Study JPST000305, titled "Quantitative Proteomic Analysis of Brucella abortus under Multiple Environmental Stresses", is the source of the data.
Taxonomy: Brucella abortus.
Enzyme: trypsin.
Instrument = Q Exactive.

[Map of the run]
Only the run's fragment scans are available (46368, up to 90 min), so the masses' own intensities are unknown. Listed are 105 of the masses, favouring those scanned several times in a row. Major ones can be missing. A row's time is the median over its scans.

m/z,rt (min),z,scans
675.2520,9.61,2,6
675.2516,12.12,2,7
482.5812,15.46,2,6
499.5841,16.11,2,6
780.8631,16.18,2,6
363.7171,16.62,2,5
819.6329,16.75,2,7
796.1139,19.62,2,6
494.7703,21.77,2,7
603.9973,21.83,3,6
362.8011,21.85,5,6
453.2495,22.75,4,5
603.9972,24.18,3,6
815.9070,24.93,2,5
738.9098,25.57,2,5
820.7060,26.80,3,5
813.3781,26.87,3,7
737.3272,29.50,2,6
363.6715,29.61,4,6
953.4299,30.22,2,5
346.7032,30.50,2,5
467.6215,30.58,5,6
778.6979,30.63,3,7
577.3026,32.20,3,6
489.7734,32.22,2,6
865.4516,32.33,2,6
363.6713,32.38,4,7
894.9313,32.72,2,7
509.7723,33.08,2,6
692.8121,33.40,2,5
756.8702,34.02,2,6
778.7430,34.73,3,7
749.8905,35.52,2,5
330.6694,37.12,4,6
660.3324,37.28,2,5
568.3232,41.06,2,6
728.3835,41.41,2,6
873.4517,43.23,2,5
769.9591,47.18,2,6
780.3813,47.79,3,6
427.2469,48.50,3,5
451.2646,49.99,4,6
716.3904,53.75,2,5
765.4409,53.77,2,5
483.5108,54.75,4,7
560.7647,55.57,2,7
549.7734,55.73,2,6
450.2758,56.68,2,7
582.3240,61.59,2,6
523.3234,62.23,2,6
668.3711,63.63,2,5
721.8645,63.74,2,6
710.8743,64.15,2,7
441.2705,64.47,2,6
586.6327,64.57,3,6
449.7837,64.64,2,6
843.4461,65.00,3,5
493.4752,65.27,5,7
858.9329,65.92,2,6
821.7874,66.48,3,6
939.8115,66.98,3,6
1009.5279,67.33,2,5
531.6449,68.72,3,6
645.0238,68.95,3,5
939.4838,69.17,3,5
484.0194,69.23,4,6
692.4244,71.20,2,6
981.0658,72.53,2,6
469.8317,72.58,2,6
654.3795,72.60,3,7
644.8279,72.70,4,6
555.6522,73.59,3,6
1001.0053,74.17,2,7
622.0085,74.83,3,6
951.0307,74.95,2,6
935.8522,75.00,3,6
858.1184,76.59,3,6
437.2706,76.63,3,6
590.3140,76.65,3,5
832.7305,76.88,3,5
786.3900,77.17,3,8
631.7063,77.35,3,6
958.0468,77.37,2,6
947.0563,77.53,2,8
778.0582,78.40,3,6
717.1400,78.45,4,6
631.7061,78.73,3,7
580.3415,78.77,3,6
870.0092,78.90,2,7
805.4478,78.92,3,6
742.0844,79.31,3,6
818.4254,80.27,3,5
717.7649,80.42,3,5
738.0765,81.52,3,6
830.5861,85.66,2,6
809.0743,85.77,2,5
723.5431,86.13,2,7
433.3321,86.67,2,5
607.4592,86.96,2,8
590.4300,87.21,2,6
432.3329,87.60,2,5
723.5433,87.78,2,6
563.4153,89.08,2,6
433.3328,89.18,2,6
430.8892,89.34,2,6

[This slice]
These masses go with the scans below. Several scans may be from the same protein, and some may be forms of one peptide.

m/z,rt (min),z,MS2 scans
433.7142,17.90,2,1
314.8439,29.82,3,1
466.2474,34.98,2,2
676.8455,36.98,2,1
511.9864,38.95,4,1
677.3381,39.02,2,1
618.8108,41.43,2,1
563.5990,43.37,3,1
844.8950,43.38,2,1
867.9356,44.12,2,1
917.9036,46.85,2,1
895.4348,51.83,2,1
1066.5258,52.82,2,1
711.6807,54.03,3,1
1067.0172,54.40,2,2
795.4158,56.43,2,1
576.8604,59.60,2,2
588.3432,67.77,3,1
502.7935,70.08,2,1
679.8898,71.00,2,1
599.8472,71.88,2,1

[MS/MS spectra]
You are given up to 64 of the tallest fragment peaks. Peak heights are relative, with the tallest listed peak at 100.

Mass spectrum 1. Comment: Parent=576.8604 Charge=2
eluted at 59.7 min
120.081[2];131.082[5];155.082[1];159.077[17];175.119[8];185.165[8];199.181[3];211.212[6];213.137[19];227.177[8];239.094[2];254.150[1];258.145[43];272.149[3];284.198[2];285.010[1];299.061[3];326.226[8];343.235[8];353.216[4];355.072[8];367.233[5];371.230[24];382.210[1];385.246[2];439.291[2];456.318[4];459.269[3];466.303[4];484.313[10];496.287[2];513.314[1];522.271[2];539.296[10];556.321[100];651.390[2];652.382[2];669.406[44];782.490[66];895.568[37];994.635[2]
Labelled peaks: y1 +R at 175.12 | y4 +GLN at 459.27 | y5 +P at 556.32 | y6 +L at 669.41 | y7 +L at 782.49 | y8 +I at 895.57 | y9 +V at 994.64 | b2 +SA at 159.08 | b3 +V at 258.15 | b4 +I at 371.23 | b5 +L at 484.31 | y5-NH3 at 539.30 | y6-NH3 at 652.38 | b4-H2O at 353.22 | b5-H2O at 466.30 | a2 at 131.08 | a4 at 343.24 | a5 at 456.32 | int PG at 155.08 | int IL-CO at 199.18 | int IL at 227.18 | int AVI at 284.20 | int PGLN at 382.21
Top candidate: SAVILLPGLNR - near certain, 99%

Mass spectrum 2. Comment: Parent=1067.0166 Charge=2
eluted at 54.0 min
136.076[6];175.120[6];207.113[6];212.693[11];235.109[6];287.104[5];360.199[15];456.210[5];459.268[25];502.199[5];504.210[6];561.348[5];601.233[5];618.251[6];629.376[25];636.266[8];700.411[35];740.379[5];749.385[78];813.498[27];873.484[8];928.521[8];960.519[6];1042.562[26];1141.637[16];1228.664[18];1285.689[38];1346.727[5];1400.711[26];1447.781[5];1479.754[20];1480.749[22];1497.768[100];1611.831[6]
Labelled peaks: y1 +R at 175.12 | y3 +NA at 360.20 | y4 +V at 459.27 | y6 +GI at 629.38 | y7 +A at 700.41 | y8 +I at 813.50 | y9 +D at 928.52 | y10 +N at 1042.56 | y11 +V at 1141.64 | y12 +S at 1228.66 | y13 +G at 1285.69 | y14 +N(+0.98) at 1400.71 | y15 +P at 1497.77 | y15^2 at 749.39 | y16 +N at 1611.83 | b2 +YA at 235.11 | b6 at 636.27 | y15-H2O at 1479.75 | y15-NH3 at 1480.75 | y15-H2O^2 at 740.38 | b5-H2O at 504.21 | b6-H2O at 618.25 | a2 at 207.11 | int PN(+0.98)GSV at 456.21 | imm Y at 136.08
Top candidate: YAEGTNPN(+0.98)GSVNDIAGIVNAR - near certain, 99%

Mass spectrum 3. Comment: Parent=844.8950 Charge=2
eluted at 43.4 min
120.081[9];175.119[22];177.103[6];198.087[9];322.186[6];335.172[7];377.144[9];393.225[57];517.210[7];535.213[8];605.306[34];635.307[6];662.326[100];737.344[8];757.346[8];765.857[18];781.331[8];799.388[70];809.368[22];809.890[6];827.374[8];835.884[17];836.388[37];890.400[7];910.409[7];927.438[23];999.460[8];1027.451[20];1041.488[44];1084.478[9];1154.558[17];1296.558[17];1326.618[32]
Labelled peaks: y1 +R at 175.12 | y2 +F at 322.19 | y3 +A at 393.23 | y5 +PD at 605.31 | y6 +G at 662.33 | y7 +H at 799.39 | y8 +Q at 927.44 | y9 +N at 1041.49 | y10 +L at 1154.56 | y11^2 +D at 635.31 | y12 +G at 1326.62 | y13^2 +F at 737.34 | y14^2 +G at 765.86 | y15^2 +S at 809.37 | b6 at 535.21 | b9 +LNQ at 890.40 | b10 +H at 1027.45 | b11 +G at 1084.48 | b13 +PD at 1296.56 | y8-NH3 at 910.41 | y14-NH3^2 at 757.35 | b3-H2O at 198.09 | b6-H2O at 517.21 | a10 at 999.46 | parent-H2O^2 at 835.88 | parent-NH3^2 at 836.39 | int GFGD at 377.14 | imm F at 120.08
Top candidate: ASGFGDLNQHGPDAFR - near certain, 99%

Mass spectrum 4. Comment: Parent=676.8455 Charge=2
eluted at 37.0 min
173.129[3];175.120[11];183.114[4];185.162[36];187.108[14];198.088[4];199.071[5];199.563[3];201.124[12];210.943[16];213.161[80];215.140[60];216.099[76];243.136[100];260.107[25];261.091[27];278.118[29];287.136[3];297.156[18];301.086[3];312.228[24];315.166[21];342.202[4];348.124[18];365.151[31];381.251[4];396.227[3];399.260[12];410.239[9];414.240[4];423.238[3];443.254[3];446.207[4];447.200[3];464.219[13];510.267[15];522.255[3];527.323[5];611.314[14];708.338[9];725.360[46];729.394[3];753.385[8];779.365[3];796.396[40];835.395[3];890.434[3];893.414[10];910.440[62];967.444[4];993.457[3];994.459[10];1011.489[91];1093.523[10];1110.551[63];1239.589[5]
Labelled peaks: y1 +R at 175.12 | y3 +FT at 423.24 | y4 +S at 510.27 | y5 +T at 611.31 | y6 +N at 725.36 | y7 +A at 796.40 | y8 +N at 910.44 | y9 +T at 1011.49 | y10 +V at 1110.55 | y11 +E at 1239.59 | b2 +LE at 243.14 | b3 +V at 342.20 | b4 +T at 443.25 | y6-NH3 at 708.34 | y7-NH3 at 779.37 | y8-NH3 at 893.41 | y9-H2O at 993.46 | y9-NH3 at 994.46 | y10-NH3 at 1093.52 | a2 at 215.14 | int VT-CO at 173.13 | int VT-H2O at 183.11 | int TN-H2O at 198.09 | int VT at 201.12 | int TN at 216.10 | int TNA at 287.14 | int VTN-H2O at 297.16 | int VTN at 315.17
Top candidate: LEVTNANTSFTR - near certain, 99%

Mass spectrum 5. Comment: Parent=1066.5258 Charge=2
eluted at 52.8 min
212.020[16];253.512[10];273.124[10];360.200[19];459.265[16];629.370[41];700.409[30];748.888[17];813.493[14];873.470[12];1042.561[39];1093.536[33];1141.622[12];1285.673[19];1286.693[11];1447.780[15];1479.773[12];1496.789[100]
Against scan 2, the neutral mass is about 0.98 Da lighter. Recurring here: that scan's y3, y4, y6, y7, y8, y10, y11 and y13. Moved by the same mass, divided by the ion's charge: that scan's y15 to 1496.79, y15^2 to 748.89.
Labelled peaks: y3 +NAR at 360.20 | y4 +V at 459.27 | y6 +GI at 629.37 | y7 +A at 700.41 | y8 +I at 813.49 | y10 +ND at 1042.56 | y11 +V at 1141.62 | y13 +GS at 1285.67 | y15 +PN at 1496.79 | y15^2 at 748.89 | y15-NH3 at 1479.77
Top candidate: YAEGTNPNGSVNDIAGIVNAR - very likely, 90%

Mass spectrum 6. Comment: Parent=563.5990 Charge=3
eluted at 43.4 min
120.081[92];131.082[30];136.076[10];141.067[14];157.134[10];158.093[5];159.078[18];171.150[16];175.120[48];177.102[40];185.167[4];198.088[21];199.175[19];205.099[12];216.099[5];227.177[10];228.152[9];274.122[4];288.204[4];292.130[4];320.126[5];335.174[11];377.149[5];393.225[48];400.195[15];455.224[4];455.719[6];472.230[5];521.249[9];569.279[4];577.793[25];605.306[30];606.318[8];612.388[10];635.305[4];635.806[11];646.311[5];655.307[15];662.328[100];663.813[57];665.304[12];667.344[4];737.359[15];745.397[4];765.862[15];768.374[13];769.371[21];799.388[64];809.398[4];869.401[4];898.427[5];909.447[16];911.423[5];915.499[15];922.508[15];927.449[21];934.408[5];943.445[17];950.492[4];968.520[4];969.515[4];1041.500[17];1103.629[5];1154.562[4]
The same neutral mass as scan 3, at another charge and at about the same time. Recurring here: scan 3's y6, y7, y8, y9, y10, y11^2, y13^2 and y14^2.
Labelled peaks: y1 +R at 175.12 | y3 +AF at 393.23 | y5 +PD at 605.31 | y6 +G at 662.33 | y7 +H at 799.39 | y7^2 at 400.20 | y8 +Q at 927.45 | y9 +N at 1041.50 | y9^2 at 521.25 | y10 +L at 1154.56 | y10^2 at 577.79 | y11^2 +D at 635.31 | y12^2 +G at 663.81 | y13^2 +F at 737.36 | y14^2 +G at 765.86 | b2 +AS at 159.08 | b3 +G at 216.10 | y1-NH3 at 158.09 | y8-H2O at 909.45 | y8-H2O^2 at 455.22 | y8-NH3^2 at 455.72 | y10-NH3^2 at 569.28 | y12-NH3^2 at 655.31 | b2-H2O at 141.07 | b3-H2O at 198.09 | a2 at 131.08 | int GF-CO at 177.10 | int GF at 205.10 | int SGF-H2O at 274.12 | int SGF at 292.13 | int FGD at 320.13 | int GFGD at 377.15 | imm F at 120.08
Top candidate: ASGFGDLNQHGPDAFR - near certain, 99%

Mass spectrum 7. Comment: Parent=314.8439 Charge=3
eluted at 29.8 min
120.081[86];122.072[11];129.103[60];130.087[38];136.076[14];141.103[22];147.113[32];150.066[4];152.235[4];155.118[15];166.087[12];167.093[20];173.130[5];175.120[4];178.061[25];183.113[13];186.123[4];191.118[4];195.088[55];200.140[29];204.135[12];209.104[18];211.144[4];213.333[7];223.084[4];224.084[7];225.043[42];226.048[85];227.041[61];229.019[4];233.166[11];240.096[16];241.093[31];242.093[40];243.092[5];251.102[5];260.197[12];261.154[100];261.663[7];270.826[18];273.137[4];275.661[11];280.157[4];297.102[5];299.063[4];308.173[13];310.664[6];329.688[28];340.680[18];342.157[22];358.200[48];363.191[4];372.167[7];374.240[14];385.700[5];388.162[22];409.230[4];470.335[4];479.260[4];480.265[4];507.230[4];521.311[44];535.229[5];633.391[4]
Labelled peaks: y1 +K at 147.11 | y2 +G at 204.14 | y3 +G at 261.15 | y4 +I at 374.24 | y5 +F at 521.31 | y6^2 +H at 329.69 | y7^2 +G at 358.20 | y1-H2O at 129.10 | y1-NH3 at 130.09 | y2-H2O at 186.12 | a2 at 200.14 | int IGH at 308.17 | int GHF at 342.16 | imm F at 120.08
Top candidate: NIGHFIGGK - near certain, 99%

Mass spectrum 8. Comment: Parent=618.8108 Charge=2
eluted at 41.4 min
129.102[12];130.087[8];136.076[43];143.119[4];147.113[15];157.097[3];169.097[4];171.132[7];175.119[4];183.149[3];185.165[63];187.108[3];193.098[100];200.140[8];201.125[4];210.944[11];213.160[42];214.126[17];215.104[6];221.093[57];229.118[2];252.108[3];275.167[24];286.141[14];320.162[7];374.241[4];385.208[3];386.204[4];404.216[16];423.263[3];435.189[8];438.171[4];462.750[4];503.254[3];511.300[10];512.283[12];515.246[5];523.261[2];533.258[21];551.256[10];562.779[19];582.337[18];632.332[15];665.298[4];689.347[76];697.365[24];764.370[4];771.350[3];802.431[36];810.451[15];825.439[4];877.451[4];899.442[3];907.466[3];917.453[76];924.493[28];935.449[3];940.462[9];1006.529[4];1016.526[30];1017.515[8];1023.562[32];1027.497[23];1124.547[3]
Labelled peaks: y1 +K at 147.11 | y4 +EGA at 404.22 | y5 +E at 533.26 | y6 +V at 632.33 | y7 +G at 689.35 | y8 +L at 802.43 | y9 +D at 917.45 | y10 +V at 1016.53 | b2 +GY at 221.09 | b3 +V at 320.16 | b4 +D at 435.19 | y1-H2O at 129.10 | y1-NH3 at 130.09 | y2-H2O at 200.14 | y2-NH3 at 201.13 | y4-H2O at 386.20 | y5-H2O at 515.25 | y9-H2O at 899.44 | a2 at 193.10 | int GV at 157.10 | int VD-CO at 187.11 | int VD at 215.10 | int DL at 229.12 | int DLG at 286.14 | int VDLG at 385.21 | imm Y at 136.08
Top candidate: GYVDLGVEEGAK - near certain, 99%
Apparently also in the isolation window: LPSDTSVDYIK/2 at m/z 619.32, with y3 at 423.26 | y7 at 825.44 | y8 at 940.46 | y9 at 1027.50 | y10 at 1124.55

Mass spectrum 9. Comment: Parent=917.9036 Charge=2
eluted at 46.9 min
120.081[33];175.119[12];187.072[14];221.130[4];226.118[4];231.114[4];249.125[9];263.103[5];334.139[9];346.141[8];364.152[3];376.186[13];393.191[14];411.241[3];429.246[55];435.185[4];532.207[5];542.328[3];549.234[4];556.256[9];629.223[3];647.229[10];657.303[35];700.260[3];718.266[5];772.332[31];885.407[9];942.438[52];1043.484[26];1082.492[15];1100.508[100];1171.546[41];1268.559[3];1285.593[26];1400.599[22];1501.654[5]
Labelled peaks: y1 +R at 175.12 | y3 +SM at 393.19 | y4 +Y at 556.26 | y5 +T at 657.30 | y6 +D at 772.33 | y7 +I at 885.41 | y8 +G at 942.44 | y9 +T at 1043.48 | y10 +G at 1100.51 | y11 +A at 1171.55 | y12 +N at 1285.59 | y13 +D at 1400.60 | y14 +T at 1501.65 | b2 +GE at 187.07 | b3 +F at 334.14 | b4 +T at 435.19 | y10-H2O at 1082.49 | y12-NH3 at 1268.56 | b5-H2O at 532.21 | b6-NH3 at 647.23 | b7-NH3 at 718.27 | int FT-CO at 221.13 | int FT-H2O at 231.11 | int FT at 249.13 | int FTD-H2O at 346.14 | int FTD at 364.15 | imm F at 120.08
Top candidate: GEFTDNAGTGIDTYSMR - near certain, 99%

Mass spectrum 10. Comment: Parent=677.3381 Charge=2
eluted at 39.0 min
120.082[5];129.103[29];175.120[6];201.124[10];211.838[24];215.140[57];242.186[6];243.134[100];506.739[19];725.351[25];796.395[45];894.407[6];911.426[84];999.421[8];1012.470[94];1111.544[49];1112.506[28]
Compared with scan 4, this peptide measures about 0.99 Da heavier. The peaks in common include scan 4's b2, y1, y6 and y7. Shifted by that mass: scan 4's y8 to 911.43, y9 to 1012.47, y10 to 1111.54.
Labelled peaks: y1 +R at 175.12 | y6 at 725.35 | y7 +A at 796.40 | y8 +N(+0.98) at 911.43 | y9 +T at 1012.47 | y9^2 at 506.74 | y10 +V at 1111.54 | b2 +LE at 243.13 | y8-NH3 at 894.41 | a2 at 215.14 | int VT at 201.12 | imm F at 120.08
Top candidate: LEVTN(+0.98)ANTSFTR - near certain, 99%

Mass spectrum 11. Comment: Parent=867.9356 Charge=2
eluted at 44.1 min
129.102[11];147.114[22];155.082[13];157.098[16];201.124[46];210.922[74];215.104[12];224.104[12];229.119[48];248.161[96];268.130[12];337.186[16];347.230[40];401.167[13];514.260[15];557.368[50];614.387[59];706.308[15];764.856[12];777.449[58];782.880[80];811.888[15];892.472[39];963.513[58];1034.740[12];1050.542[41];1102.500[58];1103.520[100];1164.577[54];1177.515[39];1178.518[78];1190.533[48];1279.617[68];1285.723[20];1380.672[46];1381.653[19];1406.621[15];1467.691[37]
Labelled peaks: y1 +K at 147.11 | y2 +T at 248.16 | y3 +V at 347.23 | y5 +PL at 557.37 | y6 +G at 614.39 | y7 +Y at 777.45 | y8 +D at 892.47 | y9 +A at 963.51 | y10 +S at 1050.54 | y11 +N at 1164.58 | y12 +D at 1279.62 | y13 +T at 1380.67 | y14 +S at 1467.69 | y15^2 +P at 782.88 | b12 at 1178.52 | y1-H2O at 129.10 | b4-H2O at 337.19 | int GP at 155.08 | int VT at 201.12 | int PSTD at 401.17
Top candidate: IGPSTDNSADYGPLVTK - near certain, 99%

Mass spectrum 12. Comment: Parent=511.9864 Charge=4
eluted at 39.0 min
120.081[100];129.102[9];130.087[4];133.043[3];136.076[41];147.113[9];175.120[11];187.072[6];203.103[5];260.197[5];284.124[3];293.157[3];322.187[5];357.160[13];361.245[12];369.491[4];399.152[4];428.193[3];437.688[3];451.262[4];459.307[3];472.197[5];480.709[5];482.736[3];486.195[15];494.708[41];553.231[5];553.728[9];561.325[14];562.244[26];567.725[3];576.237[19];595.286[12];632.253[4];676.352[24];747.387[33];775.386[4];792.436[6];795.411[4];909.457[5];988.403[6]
Labelled peaks: y1 +K at 147.11 | y2 +L at 260.20 | y3 +T at 361.25 | y5 +AE at 561.33 | y6 +D at 676.35 | y7 +A at 747.39 | b3 +C(+57.02)PV at 357.16 | b4 +A at 428.19 | b8^2 at 437.69 | b9 +N at 988.40 | b9^2 at 494.71 | b10^2 +Y at 576.24 | y1-H2O at 129.10 | y1-NH3 at 130.09 | b9-NH3^2 at 486.20 | b10-NH3^2 at 567.73 | a1 at 133.04 | int AD at 187.07 | imm F at 120.08 | imm Y at 136.08
Top candidate: C(+57.02)PVAHHDGNYFADAETLK - near certain, 99%

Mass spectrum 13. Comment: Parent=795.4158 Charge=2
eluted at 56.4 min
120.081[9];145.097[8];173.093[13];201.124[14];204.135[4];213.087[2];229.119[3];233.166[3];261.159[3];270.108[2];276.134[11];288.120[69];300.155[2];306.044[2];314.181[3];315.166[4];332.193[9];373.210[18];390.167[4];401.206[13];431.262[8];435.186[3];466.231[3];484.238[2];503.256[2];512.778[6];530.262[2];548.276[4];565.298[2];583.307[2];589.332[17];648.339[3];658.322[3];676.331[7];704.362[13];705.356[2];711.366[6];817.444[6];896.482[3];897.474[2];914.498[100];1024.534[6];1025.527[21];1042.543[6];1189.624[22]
Labelled peaks: y2 +GK at 204.14 | y3 +Q at 332.19 | y4 +V at 431.26 | y6 +GT at 589.33 | y7 +D at 704.36 | y8 +L at 817.44 | y9 +P at 914.50 | y11 +FQ at 1189.62 | b2 +TA at 173.09 | b3 +D at 288.12 | b4 +I at 401.21 | b5 +F at 548.28 | b6 +Q at 676.33 | y3-H2O at 314.18 | y3-NH3 at 315.17 | y9-H2O at 896.48 | y9-NH3 at 897.47 | y10-NH3 at 1025.53 | y10-H2O^2 at 512.78 | b3-H2O at 270.11 | b5-H2O at 530.26 | b6-H2O at 658.32 | a2 at 145.10 | a4 at 373.21 | a6 at 648.34 | int TV at 201.12 | int DI at 229.12 | int IF-CO at 233.17 | int IF at 261.16 | int FQ at 276.13 | int ADI at 300.16 | int PLDGT at 484.24 | int PLDGTV at 583.31 | imm F at 120.08
Top candidate: TADIFQPLDGTVQGK - near certain, 99%

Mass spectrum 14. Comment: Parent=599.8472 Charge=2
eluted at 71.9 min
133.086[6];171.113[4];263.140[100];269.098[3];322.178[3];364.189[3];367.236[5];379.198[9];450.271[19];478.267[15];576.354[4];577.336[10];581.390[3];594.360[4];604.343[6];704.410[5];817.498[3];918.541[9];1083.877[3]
Labelled peaks: y2 +PF at 263.14 | y3 +T at 364.19 | y7 at 704.41 | b6 at 594.36 | b3-NH3 at 322.18 | b4-NH3 at 379.20 | b5-NH3 at 478.27 | b6-H2O at 576.35 | b6-NH3 at 577.34 | b9-H2O at 817.50 | b10-H2O at 918.54 | int LG at 171.11 | int PLGV at 367.24
Top candidate: QPLGVVAGITPF - very likely, 90%

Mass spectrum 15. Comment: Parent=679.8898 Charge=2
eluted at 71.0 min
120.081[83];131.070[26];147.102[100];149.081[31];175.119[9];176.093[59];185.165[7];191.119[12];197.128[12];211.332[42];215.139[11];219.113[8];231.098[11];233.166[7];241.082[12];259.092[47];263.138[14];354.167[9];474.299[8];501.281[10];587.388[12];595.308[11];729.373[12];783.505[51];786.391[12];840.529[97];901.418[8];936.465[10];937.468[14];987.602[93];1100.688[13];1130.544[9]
Labelled peaks: y1 +R at 175.12 | y4 +SIV at 474.30 | y5 +L at 587.39 | y7 +PV at 783.51 | y8 +G at 840.53 | y9 +F at 987.60 | y10 +I at 1100.69 | b2 +EE at 259.09 | b2-H2O at 241.08 | b3-H2O at 354.17 | a2 at 231.10 | int PV at 197.13 | imm F at 120.08
Top candidate: EEIFGPVLSIVR - near certain, 99%

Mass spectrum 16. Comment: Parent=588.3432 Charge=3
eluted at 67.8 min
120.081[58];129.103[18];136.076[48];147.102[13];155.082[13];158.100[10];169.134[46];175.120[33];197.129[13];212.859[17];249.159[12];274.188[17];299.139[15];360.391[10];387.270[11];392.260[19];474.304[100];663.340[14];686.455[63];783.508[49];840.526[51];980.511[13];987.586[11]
Compared with scan 15, this peptide measures about 404.24 Da heavier. The peaks in common include scan 15's y1, y4, y7, y8 and y9. Moved by the same mass: that scan's b2 to 663.34 (b5 here).
Labelled peaks: y1 +R at 175.12 | y2 +V at 274.19 | y3 +I at 387.27 | y4 +S at 474.30 | y6 +VL at 686.46 | y7 +P at 783.51 | y7^2 at 392.26 | y8 +G at 840.53 | y9 +F at 987.59 | b5 at 663.34 | b8 +IFG at 980.51 | a2 at 249.16 | int GP at 155.08 | int PV-CO at 169.13 | int PV at 197.13 | imm F at 120.08 | imm Y at 136.08
Top candidate: IYKEEIFGPVLSIVR - near certain, 99%

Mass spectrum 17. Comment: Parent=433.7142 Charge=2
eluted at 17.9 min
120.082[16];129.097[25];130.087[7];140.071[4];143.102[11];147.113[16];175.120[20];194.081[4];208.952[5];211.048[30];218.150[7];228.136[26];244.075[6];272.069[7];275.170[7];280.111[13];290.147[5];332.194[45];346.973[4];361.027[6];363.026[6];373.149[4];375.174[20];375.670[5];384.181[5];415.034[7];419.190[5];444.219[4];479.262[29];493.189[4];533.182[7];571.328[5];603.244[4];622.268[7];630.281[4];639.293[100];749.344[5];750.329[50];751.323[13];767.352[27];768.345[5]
Labelled peaks: y1 +K at 147.11 | y2 +A at 218.15 | y3 +G at 275.17 | y4 +G at 332.19 | y5 +F at 479.26 | y6 +C(+57.02) at 639.29 | y7 +Q at 767.35 | y7^2 at 384.18 | b2 +VQ at 228.14 | y1-NH3 at 130.09 | y6-NH3 at 622.27 | y7-NH3 at 750.33 | y7-NH3^2 at 375.67 | int QC(+57.02)FG at 493.19 | imm F at 120.08
Top candidate: VQC(+57.02)FGGAK - near certain, 99%

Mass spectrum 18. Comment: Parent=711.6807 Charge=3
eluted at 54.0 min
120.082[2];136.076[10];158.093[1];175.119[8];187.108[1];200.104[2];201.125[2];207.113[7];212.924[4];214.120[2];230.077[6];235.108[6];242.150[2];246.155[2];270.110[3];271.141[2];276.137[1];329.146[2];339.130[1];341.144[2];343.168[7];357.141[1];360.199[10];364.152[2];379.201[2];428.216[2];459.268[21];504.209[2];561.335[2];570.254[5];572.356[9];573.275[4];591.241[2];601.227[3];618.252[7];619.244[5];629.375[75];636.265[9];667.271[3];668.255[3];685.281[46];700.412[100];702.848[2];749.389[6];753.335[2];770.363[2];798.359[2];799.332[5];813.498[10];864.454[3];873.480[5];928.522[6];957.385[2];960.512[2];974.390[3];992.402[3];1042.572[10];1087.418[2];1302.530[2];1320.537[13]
The same neutral mass as scan 2, at another charge and at about the same time. Recurring here: scan 2's y3, y4, y6, y7, y8, y9, y10 and y15^2.
Labelled peaks: y1 +R at 175.12 | y2 +A at 246.16 | y3 +N at 360.20 | y4 +V at 459.27 | y5 +I at 572.36 | y6 +G at 629.38 | y7 +A at 700.41 | y8 +I at 813.50 | y9 +D at 928.52 | y10 +N at 1042.57 | y15^2 at 749.39 | b2 +YA at 235.11 | b3 +E at 364.15 | b6 +GTN at 636.27 | b10 at 992.40 | b13 +VND at 1320.54 | y1-NH3 at 158.09 | y3-NH3 at 343.17 | b5-H2O at 504.21 | b6-H2O at 618.25 | b6-NH3 at 619.24 | b10-H2O at 974.39 | b13-H2O at 1302.53 | a2 at 207.11 | int SV at 187.11 | int VN at 214.12 | int ND at 230.08 | int IAG at 242.15 | int PN(+0.98)G at 270.11 | int VND at 329.15 | int PN(+0.98)GS at 357.14 | int PN(+0.98)GSVN at 570.25 | imm Y at 136.08
Top candidate: YAEGTNPN(+0.98)GSVNDIAGIVNAR - very likely, 95%

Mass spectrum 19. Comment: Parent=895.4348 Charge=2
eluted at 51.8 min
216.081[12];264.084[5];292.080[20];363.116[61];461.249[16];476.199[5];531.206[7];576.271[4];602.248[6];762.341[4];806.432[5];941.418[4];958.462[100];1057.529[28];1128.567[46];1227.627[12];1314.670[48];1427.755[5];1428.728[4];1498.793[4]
Labelled peaks: y4 at 461.25 | y5 +D at 576.27 | y7 +GE at 762.34 | y9 +PV at 958.46 | y10 +V at 1057.53 | y11 +A at 1128.57 | y12 +V at 1227.63 | y13 +S at 1314.67 | y14 +I at 1427.76 | y15 +A at 1498.79 | b2 +C(+57.02)M at 292.08 | b3 +A at 363.12 | b4 +I at 476.20 | a2 at 264.08
Top candidate: C(+57.02)MAISVAVPVGEDTANR - near certain, 99%

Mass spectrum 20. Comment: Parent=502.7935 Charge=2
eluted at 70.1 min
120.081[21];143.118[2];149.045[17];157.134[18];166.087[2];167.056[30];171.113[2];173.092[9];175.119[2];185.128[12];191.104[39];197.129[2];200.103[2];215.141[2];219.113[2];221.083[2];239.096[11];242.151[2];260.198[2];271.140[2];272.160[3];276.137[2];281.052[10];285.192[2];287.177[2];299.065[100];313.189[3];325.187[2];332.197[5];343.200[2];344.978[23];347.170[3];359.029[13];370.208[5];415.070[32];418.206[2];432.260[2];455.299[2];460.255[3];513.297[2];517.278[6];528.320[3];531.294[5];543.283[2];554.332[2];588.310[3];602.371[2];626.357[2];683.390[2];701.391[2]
Labelled peaks: y2 +TA at 191.10 | b2 +AL at 185.13 | b3 +F at 332.20 | b5 +AG at 460.26 | b6 +A at 531.29 | b8 +LG at 701.39 | y2-H2O at 173.09 | y4-H2O at 343.20 | b7-H2O at 626.36 | b8-H2O at 683.39 | a2 at 157.13 | a5 at 432.26 | int AGA at 200.10 | int GAL at 242.15 | int GIT at 272.16 | int FAG at 276.14 | int AGAL at 313.19 | int FAGA at 347.17 | imm F at 120.08
Top candidate: ALFAGALGITA - near certain, 99%

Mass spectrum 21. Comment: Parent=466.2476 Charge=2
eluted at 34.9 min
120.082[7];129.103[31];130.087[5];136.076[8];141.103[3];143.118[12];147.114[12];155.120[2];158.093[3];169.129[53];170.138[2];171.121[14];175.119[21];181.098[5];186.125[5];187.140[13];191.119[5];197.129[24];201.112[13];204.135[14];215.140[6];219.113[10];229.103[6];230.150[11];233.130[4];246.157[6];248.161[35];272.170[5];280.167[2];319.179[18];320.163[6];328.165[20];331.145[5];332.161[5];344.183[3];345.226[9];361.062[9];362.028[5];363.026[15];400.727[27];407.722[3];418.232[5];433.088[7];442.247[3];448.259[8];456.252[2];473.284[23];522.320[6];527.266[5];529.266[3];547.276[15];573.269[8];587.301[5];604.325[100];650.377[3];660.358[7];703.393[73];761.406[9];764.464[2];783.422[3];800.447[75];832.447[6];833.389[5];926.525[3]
Labelled peaks: y1 +R at 175.12 | y3 +AV at 345.23 | y4 +Q at 473.28 | y5 +M at 604.33 | y6 +V at 703.39 | y7 +P at 800.45 | y7^2 at 400.73 | b2 +MP at 229.10 | y1-NH3 at 158.09 | y5-NH3 at 587.30 | y7-NH3 at 783.42 | int PV at 197.13 | int MQA at 331.15 | int PVMQA at 527.27
Top candidate: MPVMQAVR - near certain, 99%

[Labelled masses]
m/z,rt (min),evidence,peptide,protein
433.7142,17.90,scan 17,VQC(+57.02)FGGAK,mmsA
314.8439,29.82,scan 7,NIGHFIGGK,mmsA
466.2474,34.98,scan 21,MPVMQAVR,purQ
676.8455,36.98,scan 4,LEVTNANTSFTR,purQ
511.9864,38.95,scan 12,C(+57.02)PVAHHDGNYFADAETLK,purQ
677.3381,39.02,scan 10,LEVTN(+0.98)ANTSFTR,purQ
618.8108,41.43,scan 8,GYVDLGVEEGAK,mmsA
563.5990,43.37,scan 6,ASGFGDLNQHGPDAFR,mmsA
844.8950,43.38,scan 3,ASGFGDLNQHGPDAFR,mmsA
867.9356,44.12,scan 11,IGPSTDNSADYGPLVTK,mmsA
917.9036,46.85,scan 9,GEFTDNAGTGIDTYSMR,mmsA
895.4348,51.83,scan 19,C(+57.02)MAISVAVPVGEDTANR,mmsA
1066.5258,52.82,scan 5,YAEGTNPNGSVNDIAGIVNAR,purQ
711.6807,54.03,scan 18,YAEGTNPN(+0.98)GSVNDIAGIVNAR,purQ
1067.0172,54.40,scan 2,YAEGTNPN(+0.98)GSVNDIAGIVNAR,purQ
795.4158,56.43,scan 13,TADIFQPLDGTVQGK,mmsA
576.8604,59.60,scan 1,SAVILLPGLNR,purQ
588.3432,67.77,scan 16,IYKEEIFGPVLSIVR,mmsA
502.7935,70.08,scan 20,ALFAGALGITA,purQ
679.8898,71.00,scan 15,EEIFGPVLSIVR,mmsA
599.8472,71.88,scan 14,QPLGVVAGITPF,mmsA

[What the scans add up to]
- Scans 1, 2, 4, 5, 10, 12, 18, 20 and 21: 6 peptides of Phosphoribosylformylglycinamidine synthase subunit PurQ (purQ, Q57DR5). These scans cover residues 3-13, 67-74, 118-129, 139-156, 168-188 and 213-223 of its 223 residues.
- Scans 3, 6, 7, 8, 9, 11, 13, 14, 15, 16, 17 and 19: 11 peptides of methylmalonate-semialdehyde dehydrogenase (CoA acylating) (mmsA, Q57B58). These scans cover residues 3-11, 20-34, 121-149, 244-251, 281-297, 311-327, 335-346, 379-393 and 455-470 of its 498 residues.